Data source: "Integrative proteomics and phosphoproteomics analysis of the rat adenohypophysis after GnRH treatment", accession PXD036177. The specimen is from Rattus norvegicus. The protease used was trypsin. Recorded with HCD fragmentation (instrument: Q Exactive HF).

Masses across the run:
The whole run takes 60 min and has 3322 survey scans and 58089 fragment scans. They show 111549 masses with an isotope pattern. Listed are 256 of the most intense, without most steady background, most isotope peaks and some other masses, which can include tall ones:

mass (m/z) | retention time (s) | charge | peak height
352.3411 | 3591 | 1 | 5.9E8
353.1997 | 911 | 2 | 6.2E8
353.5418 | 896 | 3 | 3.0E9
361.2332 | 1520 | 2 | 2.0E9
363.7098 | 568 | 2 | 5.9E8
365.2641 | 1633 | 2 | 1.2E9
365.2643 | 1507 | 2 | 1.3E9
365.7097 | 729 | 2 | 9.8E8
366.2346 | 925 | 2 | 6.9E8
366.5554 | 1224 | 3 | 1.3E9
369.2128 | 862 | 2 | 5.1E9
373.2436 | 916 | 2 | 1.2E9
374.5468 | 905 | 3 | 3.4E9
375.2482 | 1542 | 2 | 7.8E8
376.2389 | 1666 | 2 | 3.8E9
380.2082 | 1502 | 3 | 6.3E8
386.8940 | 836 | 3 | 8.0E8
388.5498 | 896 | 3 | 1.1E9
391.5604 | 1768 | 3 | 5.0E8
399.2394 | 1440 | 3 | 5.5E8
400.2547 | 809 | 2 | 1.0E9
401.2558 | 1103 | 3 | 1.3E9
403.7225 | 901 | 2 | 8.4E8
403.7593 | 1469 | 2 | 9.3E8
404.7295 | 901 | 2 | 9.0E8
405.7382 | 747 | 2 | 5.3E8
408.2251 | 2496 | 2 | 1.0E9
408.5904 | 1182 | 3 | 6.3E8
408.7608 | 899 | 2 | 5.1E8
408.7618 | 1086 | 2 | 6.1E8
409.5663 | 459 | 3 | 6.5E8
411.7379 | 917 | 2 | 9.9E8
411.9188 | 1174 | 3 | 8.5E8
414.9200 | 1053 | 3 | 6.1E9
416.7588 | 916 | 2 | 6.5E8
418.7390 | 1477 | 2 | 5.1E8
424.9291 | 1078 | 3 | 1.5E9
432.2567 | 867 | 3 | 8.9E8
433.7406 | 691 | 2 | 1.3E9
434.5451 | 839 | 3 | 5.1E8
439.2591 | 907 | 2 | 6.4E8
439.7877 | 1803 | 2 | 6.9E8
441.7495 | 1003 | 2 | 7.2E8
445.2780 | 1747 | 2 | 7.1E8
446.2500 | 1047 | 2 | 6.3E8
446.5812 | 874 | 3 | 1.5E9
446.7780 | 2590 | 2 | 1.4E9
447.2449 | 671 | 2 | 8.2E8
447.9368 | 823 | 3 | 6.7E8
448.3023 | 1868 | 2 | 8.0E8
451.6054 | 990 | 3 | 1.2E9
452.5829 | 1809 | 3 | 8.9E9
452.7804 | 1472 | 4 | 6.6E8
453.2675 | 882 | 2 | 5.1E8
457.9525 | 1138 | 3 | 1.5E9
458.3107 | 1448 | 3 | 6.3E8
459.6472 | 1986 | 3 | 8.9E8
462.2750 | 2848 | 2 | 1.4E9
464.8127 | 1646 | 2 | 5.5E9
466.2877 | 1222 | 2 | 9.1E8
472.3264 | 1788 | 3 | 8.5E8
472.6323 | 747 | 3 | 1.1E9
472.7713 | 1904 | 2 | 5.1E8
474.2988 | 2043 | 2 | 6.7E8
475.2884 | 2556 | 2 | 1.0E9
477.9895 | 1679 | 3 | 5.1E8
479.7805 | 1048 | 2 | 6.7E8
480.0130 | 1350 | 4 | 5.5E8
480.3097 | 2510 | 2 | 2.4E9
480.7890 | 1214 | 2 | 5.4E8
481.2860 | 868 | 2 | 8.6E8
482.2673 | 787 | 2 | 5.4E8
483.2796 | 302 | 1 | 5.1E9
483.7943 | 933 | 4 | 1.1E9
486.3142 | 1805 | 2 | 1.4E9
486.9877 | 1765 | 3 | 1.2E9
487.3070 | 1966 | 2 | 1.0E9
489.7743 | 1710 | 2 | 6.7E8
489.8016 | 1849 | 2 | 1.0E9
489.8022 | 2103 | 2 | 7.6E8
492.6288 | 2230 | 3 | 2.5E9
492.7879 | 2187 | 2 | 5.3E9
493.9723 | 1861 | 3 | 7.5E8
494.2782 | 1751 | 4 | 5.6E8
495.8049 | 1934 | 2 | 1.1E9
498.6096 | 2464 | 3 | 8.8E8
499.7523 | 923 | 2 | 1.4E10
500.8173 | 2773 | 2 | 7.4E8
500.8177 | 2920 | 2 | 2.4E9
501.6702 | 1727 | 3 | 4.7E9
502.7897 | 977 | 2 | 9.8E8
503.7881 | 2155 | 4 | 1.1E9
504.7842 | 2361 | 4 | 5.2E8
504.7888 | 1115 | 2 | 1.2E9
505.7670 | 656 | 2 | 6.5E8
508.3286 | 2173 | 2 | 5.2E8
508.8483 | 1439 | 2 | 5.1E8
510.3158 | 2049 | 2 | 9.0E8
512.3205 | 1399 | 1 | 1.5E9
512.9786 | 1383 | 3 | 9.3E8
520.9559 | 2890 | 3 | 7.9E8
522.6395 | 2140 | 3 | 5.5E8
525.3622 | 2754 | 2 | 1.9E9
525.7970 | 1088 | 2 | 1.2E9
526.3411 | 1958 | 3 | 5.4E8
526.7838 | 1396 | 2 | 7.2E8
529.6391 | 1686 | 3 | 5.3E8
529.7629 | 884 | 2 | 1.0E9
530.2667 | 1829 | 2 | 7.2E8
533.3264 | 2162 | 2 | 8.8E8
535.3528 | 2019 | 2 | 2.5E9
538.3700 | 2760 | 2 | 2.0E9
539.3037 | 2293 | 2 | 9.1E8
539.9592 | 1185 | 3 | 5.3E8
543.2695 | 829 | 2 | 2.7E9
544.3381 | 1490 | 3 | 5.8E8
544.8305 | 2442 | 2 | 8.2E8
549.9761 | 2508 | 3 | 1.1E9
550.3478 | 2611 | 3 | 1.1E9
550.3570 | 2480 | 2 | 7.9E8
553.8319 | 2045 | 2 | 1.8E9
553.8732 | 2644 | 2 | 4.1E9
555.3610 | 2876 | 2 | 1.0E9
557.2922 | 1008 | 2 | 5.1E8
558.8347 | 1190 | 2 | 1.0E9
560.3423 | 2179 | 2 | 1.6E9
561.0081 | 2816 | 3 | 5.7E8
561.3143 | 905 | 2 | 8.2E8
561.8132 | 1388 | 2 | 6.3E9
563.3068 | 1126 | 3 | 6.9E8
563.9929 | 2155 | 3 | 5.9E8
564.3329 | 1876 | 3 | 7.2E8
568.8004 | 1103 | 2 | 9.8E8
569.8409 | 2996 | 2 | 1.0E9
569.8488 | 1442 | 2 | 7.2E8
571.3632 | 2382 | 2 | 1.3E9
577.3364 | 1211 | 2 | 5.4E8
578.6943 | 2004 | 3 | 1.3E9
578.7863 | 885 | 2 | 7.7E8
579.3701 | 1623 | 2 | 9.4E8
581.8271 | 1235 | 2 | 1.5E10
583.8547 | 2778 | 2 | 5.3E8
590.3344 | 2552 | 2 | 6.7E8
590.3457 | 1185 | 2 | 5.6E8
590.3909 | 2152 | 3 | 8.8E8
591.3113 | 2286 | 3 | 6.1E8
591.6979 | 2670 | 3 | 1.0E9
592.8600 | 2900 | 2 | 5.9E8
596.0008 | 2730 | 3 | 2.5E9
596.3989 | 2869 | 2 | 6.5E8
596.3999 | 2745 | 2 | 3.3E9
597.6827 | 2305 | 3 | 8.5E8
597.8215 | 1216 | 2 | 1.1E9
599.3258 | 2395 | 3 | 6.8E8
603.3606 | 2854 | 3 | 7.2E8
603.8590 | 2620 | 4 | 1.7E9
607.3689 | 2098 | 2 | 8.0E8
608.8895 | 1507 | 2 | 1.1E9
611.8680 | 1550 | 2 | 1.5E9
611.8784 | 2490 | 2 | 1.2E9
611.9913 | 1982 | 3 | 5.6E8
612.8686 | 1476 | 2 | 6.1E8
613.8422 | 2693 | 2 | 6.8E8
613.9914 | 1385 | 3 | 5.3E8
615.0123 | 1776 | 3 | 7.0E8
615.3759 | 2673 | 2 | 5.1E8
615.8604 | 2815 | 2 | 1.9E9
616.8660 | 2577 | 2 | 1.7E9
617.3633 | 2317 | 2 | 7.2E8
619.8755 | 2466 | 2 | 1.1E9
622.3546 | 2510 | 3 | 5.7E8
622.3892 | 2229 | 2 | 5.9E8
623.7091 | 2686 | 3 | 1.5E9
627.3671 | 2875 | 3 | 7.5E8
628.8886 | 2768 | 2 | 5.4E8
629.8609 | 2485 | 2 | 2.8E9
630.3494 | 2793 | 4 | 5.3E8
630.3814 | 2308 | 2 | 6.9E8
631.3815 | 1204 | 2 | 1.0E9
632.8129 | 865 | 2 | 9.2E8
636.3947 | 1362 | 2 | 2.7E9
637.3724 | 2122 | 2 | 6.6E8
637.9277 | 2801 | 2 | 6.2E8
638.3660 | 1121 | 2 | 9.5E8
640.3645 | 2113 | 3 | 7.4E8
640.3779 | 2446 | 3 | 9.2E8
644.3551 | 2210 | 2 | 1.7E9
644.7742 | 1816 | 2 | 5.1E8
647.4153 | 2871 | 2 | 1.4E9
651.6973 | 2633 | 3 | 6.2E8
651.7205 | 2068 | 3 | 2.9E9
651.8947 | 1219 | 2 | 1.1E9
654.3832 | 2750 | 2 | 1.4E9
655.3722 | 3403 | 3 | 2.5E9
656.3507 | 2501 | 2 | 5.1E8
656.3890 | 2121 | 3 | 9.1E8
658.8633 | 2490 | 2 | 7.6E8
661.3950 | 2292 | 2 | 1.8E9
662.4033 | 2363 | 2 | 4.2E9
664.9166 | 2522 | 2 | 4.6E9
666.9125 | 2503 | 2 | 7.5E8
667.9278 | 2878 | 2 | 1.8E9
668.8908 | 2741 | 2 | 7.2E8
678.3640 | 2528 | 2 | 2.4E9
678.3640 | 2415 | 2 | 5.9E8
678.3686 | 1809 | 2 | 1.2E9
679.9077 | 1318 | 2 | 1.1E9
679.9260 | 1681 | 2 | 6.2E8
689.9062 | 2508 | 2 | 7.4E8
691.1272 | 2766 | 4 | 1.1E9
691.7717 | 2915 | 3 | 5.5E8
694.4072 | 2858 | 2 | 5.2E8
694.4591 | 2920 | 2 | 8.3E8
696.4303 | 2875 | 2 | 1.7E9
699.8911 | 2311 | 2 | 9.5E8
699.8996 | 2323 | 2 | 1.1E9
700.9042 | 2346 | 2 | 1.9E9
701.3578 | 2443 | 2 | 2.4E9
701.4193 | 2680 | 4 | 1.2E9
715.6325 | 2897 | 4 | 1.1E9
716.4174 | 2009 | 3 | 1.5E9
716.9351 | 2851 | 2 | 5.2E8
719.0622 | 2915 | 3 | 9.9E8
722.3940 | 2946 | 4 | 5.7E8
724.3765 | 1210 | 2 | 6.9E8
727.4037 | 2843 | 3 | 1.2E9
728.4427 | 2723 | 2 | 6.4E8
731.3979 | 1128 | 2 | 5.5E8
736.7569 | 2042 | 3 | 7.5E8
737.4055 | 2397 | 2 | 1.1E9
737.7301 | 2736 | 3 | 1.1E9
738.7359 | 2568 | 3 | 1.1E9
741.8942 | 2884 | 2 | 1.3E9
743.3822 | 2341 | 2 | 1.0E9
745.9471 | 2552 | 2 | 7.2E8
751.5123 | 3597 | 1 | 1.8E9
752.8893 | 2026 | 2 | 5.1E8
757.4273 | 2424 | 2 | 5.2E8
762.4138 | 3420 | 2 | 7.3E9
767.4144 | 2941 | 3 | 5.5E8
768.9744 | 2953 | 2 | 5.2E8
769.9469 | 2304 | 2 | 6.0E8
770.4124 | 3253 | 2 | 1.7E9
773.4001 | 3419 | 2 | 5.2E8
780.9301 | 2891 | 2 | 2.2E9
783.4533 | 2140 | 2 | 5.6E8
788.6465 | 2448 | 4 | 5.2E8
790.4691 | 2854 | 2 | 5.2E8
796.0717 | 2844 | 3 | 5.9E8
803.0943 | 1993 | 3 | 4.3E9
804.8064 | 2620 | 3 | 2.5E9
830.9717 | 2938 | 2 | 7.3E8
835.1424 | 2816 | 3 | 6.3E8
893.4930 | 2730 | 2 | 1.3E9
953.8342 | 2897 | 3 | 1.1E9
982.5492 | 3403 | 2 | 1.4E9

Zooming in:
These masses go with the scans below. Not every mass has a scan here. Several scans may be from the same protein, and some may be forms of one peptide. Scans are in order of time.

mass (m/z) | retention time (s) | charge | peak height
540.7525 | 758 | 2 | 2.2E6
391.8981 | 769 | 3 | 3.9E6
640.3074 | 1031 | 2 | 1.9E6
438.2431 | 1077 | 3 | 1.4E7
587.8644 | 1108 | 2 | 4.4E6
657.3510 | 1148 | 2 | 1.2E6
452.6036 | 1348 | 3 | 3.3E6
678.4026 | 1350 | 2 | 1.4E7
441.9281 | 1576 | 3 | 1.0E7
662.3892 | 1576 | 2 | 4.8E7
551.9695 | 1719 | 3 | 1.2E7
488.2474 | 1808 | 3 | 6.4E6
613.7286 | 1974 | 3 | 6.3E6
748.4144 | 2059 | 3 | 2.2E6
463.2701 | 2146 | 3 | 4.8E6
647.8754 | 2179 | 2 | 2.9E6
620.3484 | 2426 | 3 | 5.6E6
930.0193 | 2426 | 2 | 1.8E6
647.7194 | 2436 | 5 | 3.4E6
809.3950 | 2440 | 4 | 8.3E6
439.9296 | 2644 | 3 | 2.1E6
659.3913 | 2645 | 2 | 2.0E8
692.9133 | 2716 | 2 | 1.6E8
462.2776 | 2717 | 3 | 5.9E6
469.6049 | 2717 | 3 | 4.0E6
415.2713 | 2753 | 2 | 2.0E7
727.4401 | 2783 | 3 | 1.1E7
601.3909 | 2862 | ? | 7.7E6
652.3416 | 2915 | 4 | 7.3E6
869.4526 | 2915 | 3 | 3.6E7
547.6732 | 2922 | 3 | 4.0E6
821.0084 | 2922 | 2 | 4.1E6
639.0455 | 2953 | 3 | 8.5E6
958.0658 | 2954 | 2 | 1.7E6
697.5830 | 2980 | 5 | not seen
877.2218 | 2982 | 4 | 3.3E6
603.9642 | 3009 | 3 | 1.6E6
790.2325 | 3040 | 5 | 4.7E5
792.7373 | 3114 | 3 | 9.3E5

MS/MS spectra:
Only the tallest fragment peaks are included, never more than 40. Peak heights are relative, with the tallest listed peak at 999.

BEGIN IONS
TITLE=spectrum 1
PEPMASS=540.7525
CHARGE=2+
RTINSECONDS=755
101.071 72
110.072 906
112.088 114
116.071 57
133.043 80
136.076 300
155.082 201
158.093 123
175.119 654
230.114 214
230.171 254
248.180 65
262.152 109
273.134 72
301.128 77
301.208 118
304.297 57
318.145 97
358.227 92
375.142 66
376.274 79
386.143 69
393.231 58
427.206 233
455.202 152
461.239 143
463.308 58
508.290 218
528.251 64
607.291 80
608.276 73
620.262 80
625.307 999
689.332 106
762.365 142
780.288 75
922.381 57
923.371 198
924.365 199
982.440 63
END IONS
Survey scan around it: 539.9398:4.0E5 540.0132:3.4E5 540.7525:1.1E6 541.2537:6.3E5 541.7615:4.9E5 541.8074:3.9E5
Matched peaks: 175.119 = y1, 620.262 = y5, 780.288 = y6, 301.208 = b1, 461.239 = b2, 689.332 = b4, 158.093 = y1-NH3, 375.142 = y3-NH3, 112.088 = Imm-R-NH3, 133.043 = Imm-C(cam), 230.171 = whole tag
Assignment: [TMT6plex]-AC[Carbamidomethyl]PMC[Carbamidomethyl]GR
Reliability: very high

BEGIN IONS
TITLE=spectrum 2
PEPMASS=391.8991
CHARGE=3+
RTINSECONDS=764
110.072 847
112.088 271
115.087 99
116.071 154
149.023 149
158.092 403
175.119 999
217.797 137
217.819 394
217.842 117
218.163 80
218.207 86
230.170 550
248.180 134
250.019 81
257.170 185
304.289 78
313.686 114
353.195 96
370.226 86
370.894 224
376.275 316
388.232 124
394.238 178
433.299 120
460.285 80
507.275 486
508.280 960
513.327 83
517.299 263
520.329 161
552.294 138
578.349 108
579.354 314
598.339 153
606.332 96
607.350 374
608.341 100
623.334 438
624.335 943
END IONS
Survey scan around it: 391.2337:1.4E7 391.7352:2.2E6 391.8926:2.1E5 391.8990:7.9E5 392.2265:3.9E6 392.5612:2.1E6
Matched peaks: 376.275 = y1, 433.299 = y2, 520.329 = y3, 460.285 = b2, 517.299 = b3, 110.072 = Imm-H, 230.170 = whole tag
Assignment: [TMT6plex]-MVGHSGK[TMT6plex]
Reliability: low

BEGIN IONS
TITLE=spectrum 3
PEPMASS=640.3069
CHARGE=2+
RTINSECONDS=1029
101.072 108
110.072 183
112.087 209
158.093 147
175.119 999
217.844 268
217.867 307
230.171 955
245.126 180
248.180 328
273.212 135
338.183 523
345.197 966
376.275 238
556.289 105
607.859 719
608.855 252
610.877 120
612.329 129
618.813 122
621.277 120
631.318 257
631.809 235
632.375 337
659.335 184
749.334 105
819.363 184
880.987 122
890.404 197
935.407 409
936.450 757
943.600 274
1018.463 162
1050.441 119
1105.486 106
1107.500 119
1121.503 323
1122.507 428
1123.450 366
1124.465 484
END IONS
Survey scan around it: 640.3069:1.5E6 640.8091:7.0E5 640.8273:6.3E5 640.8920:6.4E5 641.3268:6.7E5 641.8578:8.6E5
Matched peaks: 175.119 = y1, 621.277 = y5, 749.334 = y6, 935.407 = y7, 345.197 = b1, 659.335 = b3, 819.363 = b4, 890.404 = b5, 1018.463 = b6, 1105.486 = b7, 158.093 = y1-NH3, 245.126 = y2-NH3, 101.072 = Imm-Q, 112.087 = Imm-R-NH3, 230.171 = whole tag
Assignment: [TMT6plex]-DWQC[Carbamidomethyl]AQSR
Reliability: very high

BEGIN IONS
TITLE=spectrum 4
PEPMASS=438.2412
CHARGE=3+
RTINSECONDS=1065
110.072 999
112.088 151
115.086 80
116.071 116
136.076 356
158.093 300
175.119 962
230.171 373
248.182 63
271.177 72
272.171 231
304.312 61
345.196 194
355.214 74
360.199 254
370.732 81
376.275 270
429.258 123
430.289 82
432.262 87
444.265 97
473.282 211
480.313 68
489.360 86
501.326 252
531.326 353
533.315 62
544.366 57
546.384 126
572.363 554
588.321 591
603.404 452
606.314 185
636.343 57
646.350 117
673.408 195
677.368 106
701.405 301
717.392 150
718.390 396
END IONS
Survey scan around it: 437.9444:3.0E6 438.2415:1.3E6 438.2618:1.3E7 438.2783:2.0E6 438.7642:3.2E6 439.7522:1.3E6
Matched peaks: 175.119 = y1, 360.199 = y3, 473.282 = y4, 636.343 = y5, 432.262 = b2, 533.315 = b3, 677.368 = b5, 158.093 = y1-NH3, 112.088 = Imm-R-NH3, 136.076 = Imm-Y, 230.171 = whole tag
Assignment: [TMT6plex]-TTTGSYIANR
Reliability: very high
Apparently also in the isolation window: [TMT6plex]-TVAAHGGLK[TMT6plex] (3+, m/z 437.94): 376.275 = y1, 430.289 = b2, 489.360 = y2, 501.326 = b3, 546.384 = y3, 572.363 = b4, 603.404 = y4

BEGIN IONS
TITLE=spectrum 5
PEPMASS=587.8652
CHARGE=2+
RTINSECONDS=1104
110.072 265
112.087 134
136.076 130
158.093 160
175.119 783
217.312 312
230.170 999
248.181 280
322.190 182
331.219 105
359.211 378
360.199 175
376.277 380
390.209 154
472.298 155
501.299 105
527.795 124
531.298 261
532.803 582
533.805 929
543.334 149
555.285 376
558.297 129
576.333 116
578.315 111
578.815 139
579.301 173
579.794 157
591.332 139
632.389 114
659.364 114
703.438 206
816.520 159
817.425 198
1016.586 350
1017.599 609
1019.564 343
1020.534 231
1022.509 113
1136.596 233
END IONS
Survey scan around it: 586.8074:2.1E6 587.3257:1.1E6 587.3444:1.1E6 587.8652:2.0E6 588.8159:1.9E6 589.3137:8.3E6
Matched peaks: 376.277 = y1, 632.389 = y4, 703.438 = y5, 816.520 = y6, 359.211 = b1, 472.298 = b2, 543.334 = b3, 331.219 = a1, 230.170 = whole tag
Assignment: [TMT6plex]-ELAAQGK[TMT6plex]
Reliability: very low

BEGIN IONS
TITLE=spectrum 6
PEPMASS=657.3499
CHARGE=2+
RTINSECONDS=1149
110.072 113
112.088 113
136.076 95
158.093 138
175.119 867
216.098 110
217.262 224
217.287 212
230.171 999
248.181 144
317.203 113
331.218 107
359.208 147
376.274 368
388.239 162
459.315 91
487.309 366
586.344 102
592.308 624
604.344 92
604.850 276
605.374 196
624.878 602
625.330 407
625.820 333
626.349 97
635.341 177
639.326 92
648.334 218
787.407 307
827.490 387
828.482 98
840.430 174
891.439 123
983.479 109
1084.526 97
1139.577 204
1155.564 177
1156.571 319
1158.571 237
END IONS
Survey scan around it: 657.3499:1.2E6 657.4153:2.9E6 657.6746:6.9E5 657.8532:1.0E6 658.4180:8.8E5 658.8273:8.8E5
Matched peaks: 175.119 = y1, 983.479 = y9, 331.218 = b1, 840.430 = b6, 1139.577 = b9, 158.093 = y1-NH3, 112.088 = Imm-R-NH3, 136.076 = Imm-Y, 230.171 = whole tag
Assignment: [TMT6plex]-TTTGSYIAN[Deamidated]R
Reliability: low

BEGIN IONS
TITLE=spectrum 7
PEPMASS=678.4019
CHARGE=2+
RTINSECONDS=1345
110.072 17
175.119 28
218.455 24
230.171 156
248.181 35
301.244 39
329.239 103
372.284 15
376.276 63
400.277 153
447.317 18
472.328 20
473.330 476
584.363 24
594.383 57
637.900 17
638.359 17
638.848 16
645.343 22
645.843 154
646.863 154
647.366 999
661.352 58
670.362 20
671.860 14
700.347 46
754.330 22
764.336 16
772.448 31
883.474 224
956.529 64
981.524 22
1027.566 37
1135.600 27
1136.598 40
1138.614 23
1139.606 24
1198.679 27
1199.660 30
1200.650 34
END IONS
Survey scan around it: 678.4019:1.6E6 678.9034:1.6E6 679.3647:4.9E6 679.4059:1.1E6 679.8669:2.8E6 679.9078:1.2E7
Matched peaks: 376.276 = y1, 473.330 = y2, 772.448 = y5, 956.529 = y7, 1027.566 = y8, 329.239 = b1, 400.277 = b2, 584.363 = b4, 883.474 = b7, 301.244 = a1, 372.284 = a2, 230.171 = whole tag
Assignment: [TMT6plex]-VAPSPSDPK[TMT6plex]
Reliability: very high

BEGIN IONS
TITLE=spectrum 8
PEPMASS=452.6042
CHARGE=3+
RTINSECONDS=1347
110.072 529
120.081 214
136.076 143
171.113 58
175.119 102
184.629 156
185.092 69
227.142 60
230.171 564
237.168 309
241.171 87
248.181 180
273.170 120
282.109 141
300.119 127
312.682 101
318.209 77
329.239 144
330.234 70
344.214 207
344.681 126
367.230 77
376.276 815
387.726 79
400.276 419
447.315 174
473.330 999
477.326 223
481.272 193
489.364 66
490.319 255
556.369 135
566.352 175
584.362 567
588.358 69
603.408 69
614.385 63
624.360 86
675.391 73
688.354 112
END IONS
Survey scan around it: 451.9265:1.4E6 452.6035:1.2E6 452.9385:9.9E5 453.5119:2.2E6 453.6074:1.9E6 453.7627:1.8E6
The same neutral mass as scan 7, in a different charge state and at about the same time. The peaks in common include that scan's b1, b2, b4, y1 and y2.
Matched peaks: 376.276 = y1, 473.330 = y2, 237.168 = y2 2+, 588.358 = y3, 675.391 = y4, 329.239 = b1, 400.276 = b2, 584.362 = b4, 566.352 = b4-H2O, 556.369 = a4, 185.092 = internal PS, 282.109 = internal PSD-H2O, 300.119 = internal PSD, 230.171 = whole tag
Assignment: [TMT6plex]-VAPSPSDPK[TMT6plex]
Reliability: very high

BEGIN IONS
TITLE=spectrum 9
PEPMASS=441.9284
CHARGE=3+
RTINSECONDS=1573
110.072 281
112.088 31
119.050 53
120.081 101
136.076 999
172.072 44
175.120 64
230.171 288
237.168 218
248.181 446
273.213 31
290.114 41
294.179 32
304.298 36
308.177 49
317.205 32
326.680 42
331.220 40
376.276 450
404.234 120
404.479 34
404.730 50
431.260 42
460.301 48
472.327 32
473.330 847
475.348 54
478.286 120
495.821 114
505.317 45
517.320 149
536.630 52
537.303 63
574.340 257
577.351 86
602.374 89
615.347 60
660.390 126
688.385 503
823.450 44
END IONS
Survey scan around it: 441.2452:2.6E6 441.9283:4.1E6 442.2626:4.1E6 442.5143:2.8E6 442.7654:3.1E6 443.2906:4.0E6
Matched peaks: 376.276 = y1, 473.330 = y2, 237.168 = y2 2+, 317.205 = b1, 404.234 = b2, 517.320 = b3, 574.340 = b4, 688.385 = b5, 660.390 = a5, 172.072 = internal GN, 136.076 = Imm-Y, 230.171 = whole tag
Assignment: [TMT6plex]-SSLGNYPK[TMT6plex]
Reliability: very high

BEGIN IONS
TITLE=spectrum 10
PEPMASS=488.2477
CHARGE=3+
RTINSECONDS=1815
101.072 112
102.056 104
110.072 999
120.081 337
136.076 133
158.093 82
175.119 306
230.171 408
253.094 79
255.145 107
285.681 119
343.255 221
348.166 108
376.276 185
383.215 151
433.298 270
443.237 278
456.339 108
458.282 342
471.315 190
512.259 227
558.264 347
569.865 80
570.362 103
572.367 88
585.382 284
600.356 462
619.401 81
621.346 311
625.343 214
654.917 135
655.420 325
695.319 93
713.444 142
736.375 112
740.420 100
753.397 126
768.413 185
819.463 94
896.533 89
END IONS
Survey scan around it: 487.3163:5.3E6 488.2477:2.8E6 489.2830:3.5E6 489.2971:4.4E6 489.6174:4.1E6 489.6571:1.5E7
Matched peaks: 175.119 = y1, 443.237 = y4, 558.264 = y5, 695.319 = y6, 348.166 = y6 2+, 343.255 = b1, 458.282 = b2, 621.346 = b3, 768.413 = b4, 158.093 = y1-NH3, 255.145 = y2-NH3, 740.420 = a4, 253.094 = internal HN[Deamidated], 110.072 = Imm-H, 120.081 = Imm-F, 136.076 = Imm-Y, 230.171 = whole tag
Assignment: [TMT6plex]-LDYFHN[Deamidated]GNPR
Reliability: very high

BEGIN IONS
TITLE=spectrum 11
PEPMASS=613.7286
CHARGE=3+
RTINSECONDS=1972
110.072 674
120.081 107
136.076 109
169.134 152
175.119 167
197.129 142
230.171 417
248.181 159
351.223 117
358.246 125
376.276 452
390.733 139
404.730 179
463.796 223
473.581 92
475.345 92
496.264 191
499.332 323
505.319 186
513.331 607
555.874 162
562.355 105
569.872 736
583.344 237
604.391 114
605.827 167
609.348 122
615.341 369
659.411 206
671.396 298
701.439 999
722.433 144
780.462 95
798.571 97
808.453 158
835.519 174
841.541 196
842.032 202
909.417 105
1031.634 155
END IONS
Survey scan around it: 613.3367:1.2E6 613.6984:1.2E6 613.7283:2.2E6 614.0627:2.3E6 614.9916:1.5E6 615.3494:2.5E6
Matched peaks: 376.276 = y1, 505.319 = y2, 604.391 = y3, 701.439 = y4, 351.223 = y4 2+, 358.246 = b2 2+, 463.796 = b4 2+, 513.331 = b5 2+, 569.872 = b6 2+, 230.171 = whole tag
Assignment: [TMT6plex]-QK[TMT6plex]PNVLPVEK[TMT6plex]
Reliability: very high
Apparently also in the isolation window: [TMT6plex]-AIQEHPVILLPSHR (3+, m/z 613.70): 175.119 = y1, 496.264 = y4, 609.348 = y5, 671.396 = b4, 722.433 = y6, 808.453 = b5, 835.519 = y7, 1031.634 = y9

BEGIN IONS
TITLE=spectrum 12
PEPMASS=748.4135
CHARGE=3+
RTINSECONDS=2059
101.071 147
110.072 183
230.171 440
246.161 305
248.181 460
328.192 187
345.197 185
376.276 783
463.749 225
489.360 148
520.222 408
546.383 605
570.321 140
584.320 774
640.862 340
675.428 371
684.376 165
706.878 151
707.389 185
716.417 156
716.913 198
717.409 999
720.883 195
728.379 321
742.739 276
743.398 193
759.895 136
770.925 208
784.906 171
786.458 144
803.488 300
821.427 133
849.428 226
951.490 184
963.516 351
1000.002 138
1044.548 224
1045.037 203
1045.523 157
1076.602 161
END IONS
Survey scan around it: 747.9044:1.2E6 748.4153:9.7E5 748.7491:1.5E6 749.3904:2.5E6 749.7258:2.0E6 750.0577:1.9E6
Matched peaks: 376.276 = y1, 489.360 = y2, 546.383 = y3, 675.428 = y4, 803.488 = y5, 963.516 = y6, 1076.602 = y7, 328.192 = b4 2+, 463.749 = b7 2+, 584.320 = b9 2+, 640.862 = b10 2+, 720.883 = b11 2+, 784.906 = b12 2+, 849.428 = b13 2+, 786.458 = y5-NH3, 742.739 = p-NH3 3+, 101.071 = Imm-Q, 230.171 = whole tag
Assignment: [TMT6plex]-RPGDAAELQLC[Carbamidomethyl]QEGIK[TMT6plex]
Reliability: very high

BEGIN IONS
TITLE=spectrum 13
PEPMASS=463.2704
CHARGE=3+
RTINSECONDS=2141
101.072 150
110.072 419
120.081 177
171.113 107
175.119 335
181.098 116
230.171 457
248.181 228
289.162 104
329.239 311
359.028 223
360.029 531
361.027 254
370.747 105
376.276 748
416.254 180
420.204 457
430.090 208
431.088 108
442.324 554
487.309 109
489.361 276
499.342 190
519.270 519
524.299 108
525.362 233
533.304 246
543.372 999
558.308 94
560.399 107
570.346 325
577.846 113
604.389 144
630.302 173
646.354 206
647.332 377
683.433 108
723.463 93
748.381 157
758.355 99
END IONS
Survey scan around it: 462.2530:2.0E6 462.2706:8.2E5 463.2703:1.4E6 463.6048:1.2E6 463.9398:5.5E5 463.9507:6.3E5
Matched peaks: 175.119 = y1, 289.162 = y2, 420.204 = y3, 519.270 = y4, 647.332 = y5, 748.381 = y6, 329.239 = b1, 442.324 = b2, 543.372 = b3, 630.302 = y5-NH3, 525.362 = b3-H2O, 723.463 = b5-H2O, 101.072 = Imm-Q, 230.171 = whole tag
Assignment: [TMT6plex]-VLTPTQVMNR
Reliability: very high

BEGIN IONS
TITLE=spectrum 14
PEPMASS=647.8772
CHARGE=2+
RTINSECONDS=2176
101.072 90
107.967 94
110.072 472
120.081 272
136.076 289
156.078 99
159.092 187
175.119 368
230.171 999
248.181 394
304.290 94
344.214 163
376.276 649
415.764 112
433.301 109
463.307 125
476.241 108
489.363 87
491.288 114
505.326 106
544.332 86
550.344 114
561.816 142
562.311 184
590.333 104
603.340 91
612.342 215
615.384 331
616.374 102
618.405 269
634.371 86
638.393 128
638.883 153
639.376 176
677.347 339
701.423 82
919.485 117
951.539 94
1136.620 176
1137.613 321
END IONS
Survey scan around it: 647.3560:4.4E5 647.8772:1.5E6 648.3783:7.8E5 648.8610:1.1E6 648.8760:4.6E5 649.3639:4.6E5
Matched peaks: 376.276 = y1, 505.326 = y2, 618.405 = y3, 951.539 = y6, 344.214 = b1, 491.288 = b2, 677.347 = b4, 919.485 = b6, 120.081 = Imm-F, 230.171 = whole tag
Assignment: [TMT6plex]-NFADLEK[TMT6plex]
Reliability: very high

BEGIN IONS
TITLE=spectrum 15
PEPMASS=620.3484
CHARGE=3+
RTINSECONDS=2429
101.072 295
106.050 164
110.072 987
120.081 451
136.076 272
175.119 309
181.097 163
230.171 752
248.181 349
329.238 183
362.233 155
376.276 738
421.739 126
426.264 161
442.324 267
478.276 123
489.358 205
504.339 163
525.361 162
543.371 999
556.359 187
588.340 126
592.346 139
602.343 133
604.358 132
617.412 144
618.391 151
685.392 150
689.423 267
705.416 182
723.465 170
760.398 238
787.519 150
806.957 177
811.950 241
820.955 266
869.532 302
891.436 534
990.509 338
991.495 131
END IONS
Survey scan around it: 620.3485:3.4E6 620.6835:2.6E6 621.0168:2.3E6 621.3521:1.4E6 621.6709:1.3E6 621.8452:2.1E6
Relative to scan 13, this peptide measures about 471.23 Da heavier. Shared peaks include that scan's b1, b2 and b3. Shifted by that mass: scan 13's y2 to 760.398 (y7 here), y3 to 891.436 (y8 here), y4 to 990.509 (y9 here).
Matched peaks: 106.050 = y1, 760.398 = y7, 891.436 = y8, 990.509 = y9, 329.238 = b1, 442.324 = b2, 543.371 = b3, 869.532 = b6, 685.392 = b10 2+, 820.955 = b13 2+, 525.361 = b3-H2O, 723.465 = b5-H2O, 811.950 = b13-H2O 2+, 101.072 = Imm-Q, 230.171 = whole tag
Assignment: [TMT6plex]-VLTPTQVMNRPSSIS
Reliability: very high

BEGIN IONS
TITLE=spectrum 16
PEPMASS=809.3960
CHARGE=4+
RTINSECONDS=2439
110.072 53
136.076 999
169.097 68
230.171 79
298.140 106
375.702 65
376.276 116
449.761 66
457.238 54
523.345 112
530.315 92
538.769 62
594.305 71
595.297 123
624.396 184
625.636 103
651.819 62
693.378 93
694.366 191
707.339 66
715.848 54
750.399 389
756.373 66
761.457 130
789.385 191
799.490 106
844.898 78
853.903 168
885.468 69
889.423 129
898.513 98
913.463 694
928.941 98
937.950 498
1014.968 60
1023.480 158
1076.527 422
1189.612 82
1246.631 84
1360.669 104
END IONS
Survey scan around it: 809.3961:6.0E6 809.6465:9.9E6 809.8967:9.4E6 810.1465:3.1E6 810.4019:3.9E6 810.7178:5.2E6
Matched peaks: 376.276 = y1, 523.345 = y2, 624.396 = y3, 761.457 = y4, 898.513 = y5, 449.761 = y5 2+, 594.305 = y8 2+, 651.819 = y9 2+, 715.848 = y10 2+, 789.385 = y11 2+, 853.903 = y12 2+, 889.423 = y13 2+, 937.950 = y14 2+, 625.636 = y14 3+, 1023.480 = y16 2+, 530.315 = b3, 693.378 = b4, 750.399 = b5, 913.463 = b6, 1076.527 = b7, 1189.612 = b8, 1246.631 = b9, 1360.669 = b10, 707.339 = y10-NH3 2+, 844.898 = y12-H2O 2+, 928.941 = y14-H2O 2+, 1014.968 = y16-NH3 2+, 885.468 = a6, 169.097 = internal PA, 298.140 = internal PAE, 110.072 = Imm-H, 136.076 = Imm-Y, 230.171 = whole tag
Assignment: [TMT6plex]-QATYGYYLGNPAEFQDSSDHHTFK[TMT6plex]
Reliability: very high

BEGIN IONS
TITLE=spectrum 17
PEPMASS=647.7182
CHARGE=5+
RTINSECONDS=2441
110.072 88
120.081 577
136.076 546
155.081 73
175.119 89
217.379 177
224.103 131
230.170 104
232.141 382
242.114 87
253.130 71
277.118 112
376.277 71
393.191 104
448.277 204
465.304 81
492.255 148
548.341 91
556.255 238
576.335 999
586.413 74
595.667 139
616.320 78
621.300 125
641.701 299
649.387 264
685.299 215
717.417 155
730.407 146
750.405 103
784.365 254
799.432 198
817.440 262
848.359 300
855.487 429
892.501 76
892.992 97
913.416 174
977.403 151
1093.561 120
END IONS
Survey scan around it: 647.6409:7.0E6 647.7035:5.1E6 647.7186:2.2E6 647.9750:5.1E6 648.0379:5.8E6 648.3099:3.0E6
Matched peaks: 376.277 = y1, 750.405 = b5, 110.072 = Imm-H, 120.081 = Imm-F, 136.076 = Imm-Y, 230.170 = whole tag
Assignment: [TMT6plex]-QATYGYYLGNPAEFQDSSDHHTFK[TMT6plex]
Reliability: low
Apparently also in the isolation window: [TMT6plex]-FAQPGSFEYEYAM[Oxidation]R (3+, m/z 647.64): 175.119 = y1, 393.191 = y3, 448.277 = b2, 556.255 = y4, 576.335 = b3, 685.299 = y5, 730.407 = b5, 817.440 = b6, 848.359 = y6, 977.403 = y7

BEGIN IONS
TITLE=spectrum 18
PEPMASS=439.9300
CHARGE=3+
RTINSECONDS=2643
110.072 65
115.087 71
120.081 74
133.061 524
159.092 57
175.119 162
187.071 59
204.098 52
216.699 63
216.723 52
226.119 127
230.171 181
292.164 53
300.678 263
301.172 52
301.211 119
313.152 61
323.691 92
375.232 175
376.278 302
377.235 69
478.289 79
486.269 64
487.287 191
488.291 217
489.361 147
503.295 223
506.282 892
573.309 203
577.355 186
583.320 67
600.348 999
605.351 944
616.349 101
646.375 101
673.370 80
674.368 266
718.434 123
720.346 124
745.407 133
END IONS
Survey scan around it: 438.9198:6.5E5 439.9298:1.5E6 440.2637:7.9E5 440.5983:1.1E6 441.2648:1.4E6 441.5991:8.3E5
Matched peaks: 175.119 = y1, 375.232 = y3, 503.295 = y4, 600.348 = y5, 300.678 = y5 2+, 377.235 = b1, 506.282 = b2, 605.351 = b3, 718.434 = b4, 486.269 = y4-NH3, 583.320 = y5-NH3, 292.164 = y5-NH3 2+, 478.289 = a2, 577.355 = a3, 226.119 = internal PQ, 313.152 = internal PQS, 120.081 = Imm-F, 230.171 = whole tag
Assignment: [TMT6plex]-FEVIPQSIR
Reliability: very high

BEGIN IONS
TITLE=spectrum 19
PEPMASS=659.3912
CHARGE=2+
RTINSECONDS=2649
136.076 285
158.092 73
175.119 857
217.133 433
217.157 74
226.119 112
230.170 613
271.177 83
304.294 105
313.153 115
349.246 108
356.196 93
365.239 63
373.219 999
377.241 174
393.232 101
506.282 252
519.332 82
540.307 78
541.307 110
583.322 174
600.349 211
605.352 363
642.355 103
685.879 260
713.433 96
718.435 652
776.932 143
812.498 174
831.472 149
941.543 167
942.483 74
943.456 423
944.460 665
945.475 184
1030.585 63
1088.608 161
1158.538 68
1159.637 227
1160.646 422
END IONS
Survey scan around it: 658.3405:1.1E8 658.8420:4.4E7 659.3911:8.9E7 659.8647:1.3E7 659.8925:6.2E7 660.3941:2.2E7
Same neutral mass as scan 18, at another charge and at about the same time. The peaks in common include that scan's b1, b2, b3, b4, y1 and y5.
Matched peaks: 175.119 = y1, 600.349 = y5, 713.433 = y6, 812.498 = y7, 941.543 = y8, 377.241 = b1, 506.282 = b2, 605.352 = b3, 718.435 = b4, 1030.585 = b7, 158.092 = y1-NH3, 271.177 = y2-NH3, 583.322 = y5-NH3, 349.246 = a1, 313.153 = internal PQS, 230.170 = whole tag
Assignment: [TMT6plex]-FEVIPQSIR
Reliability: very high

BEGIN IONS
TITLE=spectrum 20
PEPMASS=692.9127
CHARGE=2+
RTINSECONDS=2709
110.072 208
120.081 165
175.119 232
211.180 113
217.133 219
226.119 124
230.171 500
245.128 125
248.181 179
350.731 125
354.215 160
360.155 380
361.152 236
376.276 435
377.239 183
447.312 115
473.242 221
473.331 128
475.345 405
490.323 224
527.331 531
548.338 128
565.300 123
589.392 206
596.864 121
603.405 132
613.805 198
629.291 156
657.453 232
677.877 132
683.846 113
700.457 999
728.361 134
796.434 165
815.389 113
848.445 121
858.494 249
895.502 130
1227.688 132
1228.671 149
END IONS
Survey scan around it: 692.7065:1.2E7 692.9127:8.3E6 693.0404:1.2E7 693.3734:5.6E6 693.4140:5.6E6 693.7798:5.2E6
Matched peaks: 175.119 = y1, 527.331 = y5, 796.434 = y8, 895.502 = y9, 377.239 = b1, 490.323 = b2, 589.392 = b3, 858.494 = b6, 354.215 = y3-NH3, 565.300 = internal PDGVPV, 120.081 = Imm-F, 230.171 = whole tag
Assignment: [TMT6plex]-FLVGPDGVPVR
Reliability: very high

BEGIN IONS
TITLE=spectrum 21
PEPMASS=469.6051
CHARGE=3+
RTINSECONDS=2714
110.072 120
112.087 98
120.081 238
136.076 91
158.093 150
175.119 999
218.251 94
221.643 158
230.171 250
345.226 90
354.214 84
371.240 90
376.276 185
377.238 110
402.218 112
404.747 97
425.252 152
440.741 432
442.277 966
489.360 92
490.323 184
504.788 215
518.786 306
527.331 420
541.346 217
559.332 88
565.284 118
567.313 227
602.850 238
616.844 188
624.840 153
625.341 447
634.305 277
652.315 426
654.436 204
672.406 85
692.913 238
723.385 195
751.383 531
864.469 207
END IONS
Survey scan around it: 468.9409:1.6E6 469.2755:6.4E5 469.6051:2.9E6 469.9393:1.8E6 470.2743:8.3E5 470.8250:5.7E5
Against scan 20, the neutral mass is about 21.98 Da heavier. The peaks in common include that scan's b1, b2, y1 and y5.
Matched peaks: 175.119 = y1, 371.240 = y3, 527.331 = y5, 377.238 = b1, 490.323 = b2, 158.093 = y1-NH3, 354.214 = y3-NH3, 112.087 = Imm-R-NH3, 120.081 = Imm-F, 230.171 = whole tag
Assignment: [TMT6plex]-FLVGPDGVPVR + a sodium ion in place of a proton (+21.982 Da) (site open)
Reliability: high

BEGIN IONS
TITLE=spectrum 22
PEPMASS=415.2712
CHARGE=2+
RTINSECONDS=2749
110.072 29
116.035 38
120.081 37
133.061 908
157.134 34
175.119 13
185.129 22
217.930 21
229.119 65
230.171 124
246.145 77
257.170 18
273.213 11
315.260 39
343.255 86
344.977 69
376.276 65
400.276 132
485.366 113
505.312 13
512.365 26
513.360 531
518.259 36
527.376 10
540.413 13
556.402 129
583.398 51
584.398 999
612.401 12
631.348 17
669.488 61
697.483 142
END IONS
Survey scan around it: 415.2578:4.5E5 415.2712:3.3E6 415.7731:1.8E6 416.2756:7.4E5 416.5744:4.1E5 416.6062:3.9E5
Matched peaks: none
Assignment: no peptide assigned

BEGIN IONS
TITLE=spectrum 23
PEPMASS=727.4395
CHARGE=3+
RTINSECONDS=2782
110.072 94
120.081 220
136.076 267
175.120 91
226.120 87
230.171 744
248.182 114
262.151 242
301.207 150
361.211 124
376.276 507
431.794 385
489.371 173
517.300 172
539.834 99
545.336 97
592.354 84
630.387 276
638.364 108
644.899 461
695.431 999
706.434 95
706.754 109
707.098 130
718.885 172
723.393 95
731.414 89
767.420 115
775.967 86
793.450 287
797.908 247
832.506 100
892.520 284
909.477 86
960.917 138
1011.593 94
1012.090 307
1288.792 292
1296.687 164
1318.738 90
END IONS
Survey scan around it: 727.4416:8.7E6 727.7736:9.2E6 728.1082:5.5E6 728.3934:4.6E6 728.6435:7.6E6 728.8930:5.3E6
Matched peaks: 376.276 = y1, 431.794 = y3 2+, 539.834 = y5 2+, 1288.792 = y7, 644.899 = y7 2+, 775.967 = y9 2+, 832.506 = y10 2+, 361.211 = b1, 517.300 = b3, 630.387 = b4, 793.450 = b5, 892.520 = b6, 1318.738 = b10, 136.076 = Imm-Y, 230.171 = whole tag
Assignment: [TMT6plex]-MGVIYVPLTDK[TMT6plex]EK[TMT6plex]
Reliability: very high

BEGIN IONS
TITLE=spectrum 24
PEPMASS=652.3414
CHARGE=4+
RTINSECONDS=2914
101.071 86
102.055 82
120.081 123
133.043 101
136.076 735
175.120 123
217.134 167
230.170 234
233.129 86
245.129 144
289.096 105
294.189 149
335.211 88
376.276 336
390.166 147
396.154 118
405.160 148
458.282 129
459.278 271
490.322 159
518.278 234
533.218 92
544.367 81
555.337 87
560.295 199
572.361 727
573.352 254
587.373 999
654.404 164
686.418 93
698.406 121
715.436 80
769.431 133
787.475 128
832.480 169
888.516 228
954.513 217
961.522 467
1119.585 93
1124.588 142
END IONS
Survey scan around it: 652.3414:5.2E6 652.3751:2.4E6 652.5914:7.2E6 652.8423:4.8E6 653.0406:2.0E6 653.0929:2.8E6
Matched peaks: 376.276 = y1, 490.322 = y2, 587.373 = y3, 294.189 = y3 2+, 715.436 = y4, 1119.585 = y7, 560.295 = y7 2+, 459.278 = b2, 572.361 = b3, 832.480 = b5, 961.522 = b6, 1124.588 = b7, 698.406 = y4-NH3, 555.337 = b3-NH3, 544.367 = a3, 217.134 = internal PF-CO, 245.129 = internal PF, 289.096 = internal C[Carbamidomethyl]Q, 390.166 = internal PYE, 405.160 = internal PFC[Carbamidomethyl], 533.218 = internal PFC[Carbamidomethyl]Q, 101.071 = Imm-Q, 102.055 = Imm-E, 120.081 = Imm-F, 133.043 = Imm-C(cam), 136.076 = Imm-Y, 230.170 = whole tag
Assignment: [TMT6plex]-TQLPYEYYSLPFC[Carbamidomethyl]QPNK[TMT6plex]
Reliability: very high

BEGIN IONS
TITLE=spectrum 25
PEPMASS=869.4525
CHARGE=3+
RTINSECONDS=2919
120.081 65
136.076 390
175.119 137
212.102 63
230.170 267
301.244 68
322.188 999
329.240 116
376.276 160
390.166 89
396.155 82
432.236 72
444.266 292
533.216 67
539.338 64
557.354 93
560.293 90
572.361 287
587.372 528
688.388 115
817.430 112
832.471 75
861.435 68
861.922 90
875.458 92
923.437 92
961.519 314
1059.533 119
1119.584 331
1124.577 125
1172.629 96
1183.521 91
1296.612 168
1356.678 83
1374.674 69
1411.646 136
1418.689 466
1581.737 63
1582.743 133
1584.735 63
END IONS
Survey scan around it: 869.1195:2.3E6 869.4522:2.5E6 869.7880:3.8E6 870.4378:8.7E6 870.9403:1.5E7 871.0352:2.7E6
The same neutral mass as scan 24, in a different charge state and at about the same time. The peaks in common include scan 24's b3, b5, b6, b7, y1, y3, y7 and y7 2+.
Matched peaks: 376.276 = y1, 587.372 = y3, 875.458 = y5, 1119.584 = y7, 560.293 = y7 2+, 572.361 = b3, 832.471 = b5, 961.519 = b6, 1124.577 = b7, 1374.674 = b9, 1356.678 = b9-H2O, 390.166 = internal PYE, 533.216 = internal PFC[Carbamidomethyl]Q, 120.081 = Imm-F, 136.076 = Imm-Y, 230.170 = whole tag
Assignment: [TMT6plex]-TQLPYEYYSLPFC[Carbamidomethyl]QPNK[TMT6plex]
Reliability: very high
Apparently also in the isolation window: [TMT6plex]-VDIMENQIMDFR (2+, m/z 870.44): 175.119 = y1, 322.188 = y2, 444.266 = b2, 688.388 = b4, 817.430 = b5, 923.437 = y7, 1059.533 = b7, 1183.521 = y9, 1296.612 = y10, 1418.689 = b10

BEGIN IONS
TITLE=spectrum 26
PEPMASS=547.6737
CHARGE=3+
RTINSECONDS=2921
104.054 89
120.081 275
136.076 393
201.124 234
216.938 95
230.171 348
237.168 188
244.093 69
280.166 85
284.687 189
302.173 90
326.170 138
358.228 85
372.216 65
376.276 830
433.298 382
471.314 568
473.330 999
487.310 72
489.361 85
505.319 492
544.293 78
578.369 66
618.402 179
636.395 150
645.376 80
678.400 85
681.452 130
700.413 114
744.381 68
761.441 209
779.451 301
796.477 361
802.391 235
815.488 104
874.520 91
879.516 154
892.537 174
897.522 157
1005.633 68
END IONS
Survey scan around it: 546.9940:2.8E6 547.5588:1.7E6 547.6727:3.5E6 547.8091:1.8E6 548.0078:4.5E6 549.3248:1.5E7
Matched peaks: 376.276 = y1, 473.330 = y2, 237.168 = y2 2+, 636.395 = y3, 678.400 = b4, 779.451 = b5, 892.537 = b6, 761.441 = b5-H2O, 874.520 = b6-H2O, 201.124 = internal LS, 302.173 = internal LST, 120.081 = Imm-F, 136.076 = Imm-Y, 230.171 = whole tag
Assignment: [TMT6plex]-FLSTTIIYPK[TMT6plex]
Reliability: very high

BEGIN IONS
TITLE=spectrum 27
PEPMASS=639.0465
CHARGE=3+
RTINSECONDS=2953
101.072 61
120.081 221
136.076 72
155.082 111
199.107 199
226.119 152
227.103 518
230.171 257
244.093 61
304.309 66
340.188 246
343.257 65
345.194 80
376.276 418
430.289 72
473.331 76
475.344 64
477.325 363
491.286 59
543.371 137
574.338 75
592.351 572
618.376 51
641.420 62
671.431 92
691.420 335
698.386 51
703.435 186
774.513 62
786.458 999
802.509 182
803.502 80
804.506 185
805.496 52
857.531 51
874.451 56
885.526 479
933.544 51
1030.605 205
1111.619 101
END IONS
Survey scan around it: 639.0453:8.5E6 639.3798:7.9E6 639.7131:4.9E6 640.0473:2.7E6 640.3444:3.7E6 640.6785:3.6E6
Matched peaks: 376.276 = y1, 477.325 = y2, 592.351 = y3, 691.420 = y4, 804.506 = y5, 933.544 = y6, 1030.605 = y7, 343.257 = b1, 430.289 = b2, 543.371 = b3, 671.431 = b4, 786.458 = b5, 885.526 = b6, 1111.619 = b8, 574.338 = y3-H2O, 857.531 = a6, 199.107 = internal PE-CO, 227.103 = internal PE, 244.093 = internal QD, 340.188 = internal PEL, 101.072 = Imm-Q, 230.171 = whole tag
Assignment: [TMT6plex]-LSLQDVPELVDTK[TMT6plex]
Reliability: very high

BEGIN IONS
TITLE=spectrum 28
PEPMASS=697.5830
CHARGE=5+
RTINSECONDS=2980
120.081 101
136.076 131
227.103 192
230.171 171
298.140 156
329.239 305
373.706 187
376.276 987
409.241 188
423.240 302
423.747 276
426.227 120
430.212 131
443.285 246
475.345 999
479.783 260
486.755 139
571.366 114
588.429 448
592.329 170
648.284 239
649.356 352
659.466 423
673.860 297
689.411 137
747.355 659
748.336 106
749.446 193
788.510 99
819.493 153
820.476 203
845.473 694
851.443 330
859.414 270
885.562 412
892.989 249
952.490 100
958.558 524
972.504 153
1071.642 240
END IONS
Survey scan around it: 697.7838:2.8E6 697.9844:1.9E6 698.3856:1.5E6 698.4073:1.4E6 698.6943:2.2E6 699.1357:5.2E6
Matched peaks: 376.276 = y1, 475.345 = y2, 588.429 = y3, 659.466 = y4, 788.510 = y5, 885.562 = y6, 443.285 = y6 2+, 592.329 = b3, 649.356 = b4, 845.473 = b6, 958.558 = b7, 1071.642 = b8, 227.103 = internal PE, 298.140 = internal PEA, 430.212 = internal FQGP, 120.081 = Imm-F, 230.171 = whole tag
Assignment: [TMT6plex]-SFQGPVLIGSSQGGVNIEDVAAENPEAIVK[TMT6plex]
Reliability: high
Apparently also in the isolation window: [TMT6plex]-EC[Carbamidomethyl]EVPPSLTPADVFFR (3+, m/z 698.36): 648.284 = b3, 747.355 = b4, 851.443 = y7, 952.490 = y8

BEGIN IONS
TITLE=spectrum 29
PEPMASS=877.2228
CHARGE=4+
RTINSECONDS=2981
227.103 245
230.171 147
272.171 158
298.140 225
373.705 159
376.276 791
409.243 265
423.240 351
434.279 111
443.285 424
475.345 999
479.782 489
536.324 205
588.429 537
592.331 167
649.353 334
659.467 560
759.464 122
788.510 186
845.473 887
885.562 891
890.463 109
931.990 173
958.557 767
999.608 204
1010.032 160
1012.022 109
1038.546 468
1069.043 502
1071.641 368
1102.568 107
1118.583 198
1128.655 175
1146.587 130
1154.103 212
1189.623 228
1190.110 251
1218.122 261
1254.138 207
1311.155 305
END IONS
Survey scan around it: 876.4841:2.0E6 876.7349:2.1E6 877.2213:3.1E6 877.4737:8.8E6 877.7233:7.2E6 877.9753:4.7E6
Compared with scan 28, the neutral mass is about 21.98 Da heavier. Recurring here: scan 28's b8, y1, y2, y3, y4, y5, y6 and y6 2+.
Matched peaks: 376.276 = y1, 475.345 = y2, 588.429 = y3, 659.467 = y4, 788.510 = y5, 885.562 = y6, 443.285 = y6 2+, 999.608 = y7, 931.990 = y15 2+, 1010.032 = y17 2+, 1038.546 = y18 2+, 1102.568 = y19 2+, 1218.122 = y22 2+, 592.331 = b3, 649.353 = b4, 845.473 = b6, 958.557 = b7, 1071.641 = b8, 1128.655 = b9, 434.279 = y6-H2O 2+, 227.103 = internal PE, 298.140 = internal PEA, 230.171 = whole tag
Assignment: [TMT6plex]-SFQGPVLIGSSQGGVNIEDVAAENPEAIVK[TMT6plex] with a sodium ion in place of a proton (+21.982 Da); the site is not settled
Reliability: high

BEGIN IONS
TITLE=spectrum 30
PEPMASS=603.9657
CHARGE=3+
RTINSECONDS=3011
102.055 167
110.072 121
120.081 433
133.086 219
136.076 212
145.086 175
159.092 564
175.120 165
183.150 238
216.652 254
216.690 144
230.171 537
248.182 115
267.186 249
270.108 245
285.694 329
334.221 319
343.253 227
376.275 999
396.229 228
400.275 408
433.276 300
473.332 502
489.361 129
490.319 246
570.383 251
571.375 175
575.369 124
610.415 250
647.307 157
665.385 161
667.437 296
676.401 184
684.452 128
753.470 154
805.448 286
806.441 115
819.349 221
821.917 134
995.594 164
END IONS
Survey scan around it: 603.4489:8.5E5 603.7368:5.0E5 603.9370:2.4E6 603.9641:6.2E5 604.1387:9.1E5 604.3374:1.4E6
Matched peaks: 175.120 = y1, 647.307 = y5, 819.349 = y7, 343.253 = b1, 490.319 = b2, 676.401 = b3, 805.448 = b4, 102.055 = Imm-E, 110.072 = Imm-H, 120.081 = Imm-F, 159.092 = Imm-W, 230.171 = whole tag
Assignment: [TMT6plex]-LFWEWGDGFHMR
Reliability: very high

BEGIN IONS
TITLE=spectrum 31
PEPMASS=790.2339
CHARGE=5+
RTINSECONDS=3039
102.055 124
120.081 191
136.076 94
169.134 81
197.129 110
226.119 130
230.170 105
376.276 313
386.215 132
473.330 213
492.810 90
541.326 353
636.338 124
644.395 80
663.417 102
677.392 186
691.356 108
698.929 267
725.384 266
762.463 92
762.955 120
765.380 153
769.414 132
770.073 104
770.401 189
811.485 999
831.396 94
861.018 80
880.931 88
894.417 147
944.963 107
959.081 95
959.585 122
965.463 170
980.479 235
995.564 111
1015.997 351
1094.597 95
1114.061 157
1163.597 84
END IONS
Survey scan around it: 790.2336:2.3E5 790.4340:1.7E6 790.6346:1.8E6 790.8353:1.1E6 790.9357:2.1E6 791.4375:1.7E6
Matched peaks: 386.215 = y4, 492.810 = y7 2+, 663.417 = y10 2+, 698.929 = y11 2+, 762.955 = y12 2+, 811.485 = y13 2+, 541.326 = y13 3+, 861.018 = y14 2+, 959.081 = y16 2+, 636.338 = b4, 765.380 = b5, 894.417 = b6, 965.463 = b7, 831.396 = b13 2+, 880.931 = b14 2+, 944.963 = b16 2+, 980.479 = b17 2+, 1015.997 = b18 2+, 1114.061 = b20 2+, 1163.597 = b21 2+, 169.134 = internal PV-CO, 197.129 = internal PV, 226.119 = internal PQ, 102.055 = Imm-E, 120.081 = Imm-F, 136.076 = Imm-Y, 230.170 = whole tag, 959.585 = y16 2+ isotope
Assignment: [TMT6plex]-MGFAEEAPYDAIHVGAAAPVVPQALIDQLK[TMT6plex]PGGR
Reliability: high

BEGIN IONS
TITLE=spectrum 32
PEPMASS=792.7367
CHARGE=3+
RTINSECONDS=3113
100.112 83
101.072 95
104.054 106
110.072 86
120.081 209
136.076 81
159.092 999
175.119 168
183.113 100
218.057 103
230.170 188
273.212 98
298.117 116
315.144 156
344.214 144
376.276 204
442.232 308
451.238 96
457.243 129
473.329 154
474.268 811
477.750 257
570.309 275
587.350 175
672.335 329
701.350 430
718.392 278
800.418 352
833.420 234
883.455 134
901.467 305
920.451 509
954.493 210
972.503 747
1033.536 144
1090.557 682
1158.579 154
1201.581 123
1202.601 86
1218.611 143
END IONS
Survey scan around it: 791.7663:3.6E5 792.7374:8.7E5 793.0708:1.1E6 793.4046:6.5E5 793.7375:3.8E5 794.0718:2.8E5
Matched peaks: 175.119 = y1, 474.268 = y4, 587.350 = y5, 718.392 = y6, 833.420 = y7, 920.451 = y8, 1033.536 = y9, 1090.557 = y10, 1218.611 = y11, 344.214 = b1, 570.309 = b3, 701.350 = b4, 800.418 = b5, 901.467 = b6, 972.503 = b7, 1158.579 = b8, 457.243 = y4-NH3, 1201.581 = y11-NH3, 883.455 = b6-H2O, 954.493 = b7-H2O, 315.144 = internal WQ, 101.072 = Imm-Q, 104.054 = Imm-M, 159.092 = Imm-W, 230.170 = whole tag
Assignment: [TMT6plex]-NPEMVTAWQGLSDMLPTTR
Reliability: very high

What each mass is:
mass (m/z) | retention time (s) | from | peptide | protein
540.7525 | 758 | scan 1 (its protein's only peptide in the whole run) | [TMT6plex]-AC[Carbamidomethyl]PMC[Carbamidomethyl]GR | Dtx3 (rests on one peptide)
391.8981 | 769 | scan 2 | [TMT6plex]-MVGHSGK[TMT6plex] (uncertain) | Pcmt1, if the peptide is right
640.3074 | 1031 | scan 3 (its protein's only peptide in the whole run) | [TMT6plex]-DWQC[Carbamidomethyl]AQSR | Efcab7 (rests on one peptide)
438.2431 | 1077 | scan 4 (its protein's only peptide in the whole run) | [TMT6plex]-TTTGSYIANR | Psmb6 (rests on one peptide)
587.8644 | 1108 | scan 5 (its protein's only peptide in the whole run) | [TMT6plex]-ELAAQGK[TMT6plex] (only a guess) | Abca7, if the peptide is right (rests on one peptide)
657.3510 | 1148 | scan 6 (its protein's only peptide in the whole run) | [TMT6plex]-TTTGSYIAN[Deamidated]R (uncertain) | Psmb6, if the peptide is right (rests on one peptide)
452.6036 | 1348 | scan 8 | [TMT6plex]-VAPSPSDPK[TMT6plex] | Cmtr1
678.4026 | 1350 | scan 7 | [TMT6plex]-VAPSPSDPK[TMT6plex] | Cmtr1
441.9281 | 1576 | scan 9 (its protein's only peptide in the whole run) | [TMT6plex]-SSLGNYPK[TMT6plex] | Tfam (rests on one peptide)
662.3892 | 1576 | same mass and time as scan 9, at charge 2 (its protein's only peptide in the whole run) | [TMT6plex]-SSLGNYPK[TMT6plex] | Tfam (rests on one peptide)
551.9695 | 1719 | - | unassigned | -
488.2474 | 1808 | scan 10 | [TMT6plex]-LDYFHN[Deamidated]GNPR | Rptor
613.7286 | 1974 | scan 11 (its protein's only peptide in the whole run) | [TMT6plex]-QK[TMT6plex]PNVLPVEK[TMT6plex] | Jak1 (rests on one peptide)
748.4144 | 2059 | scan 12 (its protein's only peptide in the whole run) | [TMT6plex]-RPGDAAELQLC[Carbamidomethyl]QEGIK[TMT6plex] | Heatr5a (rests on one peptide)
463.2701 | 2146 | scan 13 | [TMT6plex]-VLTPTQVMNR | Pebp1
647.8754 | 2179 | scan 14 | [TMT6plex]-NFADLEK[TMT6plex] | Rptor
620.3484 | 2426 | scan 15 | [TMT6plex]-VLTPTQVMNRPSSIS | Pebp1
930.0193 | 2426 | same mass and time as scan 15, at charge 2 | [TMT6plex]-VLTPTQVMNRPSSIS | Pebp1
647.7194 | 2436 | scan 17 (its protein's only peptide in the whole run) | [TMT6plex]-QATYGYYLGNPAEFQDSSDHHTFK[TMT6plex] (uncertain) | Rcn1, if the peptide is right (rests on one peptide)
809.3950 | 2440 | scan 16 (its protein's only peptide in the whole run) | [TMT6plex]-QATYGYYLGNPAEFQDSSDHHTFK[TMT6plex] | Rcn1 (rests on one peptide)
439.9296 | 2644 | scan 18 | [TMT6plex]-FEVIPQSIR | Tm9sf4
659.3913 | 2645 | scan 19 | [TMT6plex]-FEVIPQSIR | Tm9sf4
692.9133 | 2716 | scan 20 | [TMT6plex]-FLVGPDGVPVR | Gpx1
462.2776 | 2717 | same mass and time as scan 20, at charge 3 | [TMT6plex]-FLVGPDGVPVR | Gpx1
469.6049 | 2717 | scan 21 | [TMT6plex]-FLVGPDGVPVR with a sodium ion in place of a proton (+21.982 Da) (unlocalised) | Gpx1
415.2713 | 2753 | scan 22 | unassigned | -
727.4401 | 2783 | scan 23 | [TMT6plex]-MGVIYVPLTDK[TMT6plex]EK[TMT6plex] | Pcmt1
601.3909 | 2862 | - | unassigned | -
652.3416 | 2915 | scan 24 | [TMT6plex]-TQLPYEYYSLPFC[Carbamidomethyl]QPNK[TMT6plex] | Tm9sf4
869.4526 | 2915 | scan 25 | [TMT6plex]-TQLPYEYYSLPFC[Carbamidomethyl]QPNK[TMT6plex] | Tm9sf4
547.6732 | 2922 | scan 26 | [TMT6plex]-FLSTTIIYPK[TMT6plex] | Rflnb
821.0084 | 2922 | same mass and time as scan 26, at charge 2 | [TMT6plex]-FLSTTIIYPK[TMT6plex] | Rflnb
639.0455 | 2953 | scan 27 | [TMT6plex]-LSLQDVPELVDTK[TMT6plex] | Rflnb
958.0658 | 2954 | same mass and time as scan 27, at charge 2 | [TMT6plex]-LSLQDVPELVDTK[TMT6plex] | Rflnb
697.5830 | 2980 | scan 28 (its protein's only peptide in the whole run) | [TMT6plex]-SFQGPVLIGSSQGGVNIEDVAAENPEAIVK[TMT6plex] | Sucla2 (rests on one peptide)
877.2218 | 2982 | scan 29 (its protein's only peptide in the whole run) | [TMT6plex]-SFQGPVLIGSSQGGVNIEDVAAENPEAIVK[TMT6plex] with a sodium ion in place of a proton (+21.982 Da) (unlocalised) | Sucla2 (rests on one peptide)
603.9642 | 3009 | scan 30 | [TMT6plex]-LFWEWGDGFHMR | Cmtr1
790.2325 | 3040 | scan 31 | [TMT6plex]-MGFAEEAPYDAIHVGAAAPVVPQALIDQLK[TMT6plex]PGGR | Pcmt1
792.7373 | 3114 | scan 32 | [TMT6plex]-NPEMVTAWQGLSDMLPTTR | Rptor

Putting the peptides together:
- Scans 7, 8 and 30: 2 peptides of Cap-specific mRNA (nucleoside-2'-O-)-methyltransferase 1 (Cmtr1, Q5U2Z5). These scans cover residues 546-554 and 798-809 of its 837 residues.
- Scans 10, 14 and 32: 3 peptides of Regulatory associated protein of MTOR, complex 1 (Rptor, D3ZDU2). These scans cover residues 1075-1084 and 1116-1141 of its 1353 residues.
- Scans 13 and 15: 2 peptides of Phosphatidylethanolamine-binding protein 1 (Pebp1, P31044). These scans cover residues 40-54 of its 187 residues.
- Scans 18, 19, 24 and 25: 2 peptides of Transmembrane 9 superfamily member 4 (Tm9sf4, Q4KLL4). These scans cover residues 52-68 and 208-216 of its 643 residues.
- Scans 23 and 31: 2 peptides of Protein-L-isoaspartate(D-aspartate) O-methyltransferase (Pcmt1, P22062). These scans cover residues 145-178 and 209-221 of its 227 residues. Scan 2 may belong here too.
- Scans 26 and 27: 2 peptides of Refilin-B (Rflnb, Q6AXS9). These scans cover residues 5-17 and 165-174 of its 216 residues.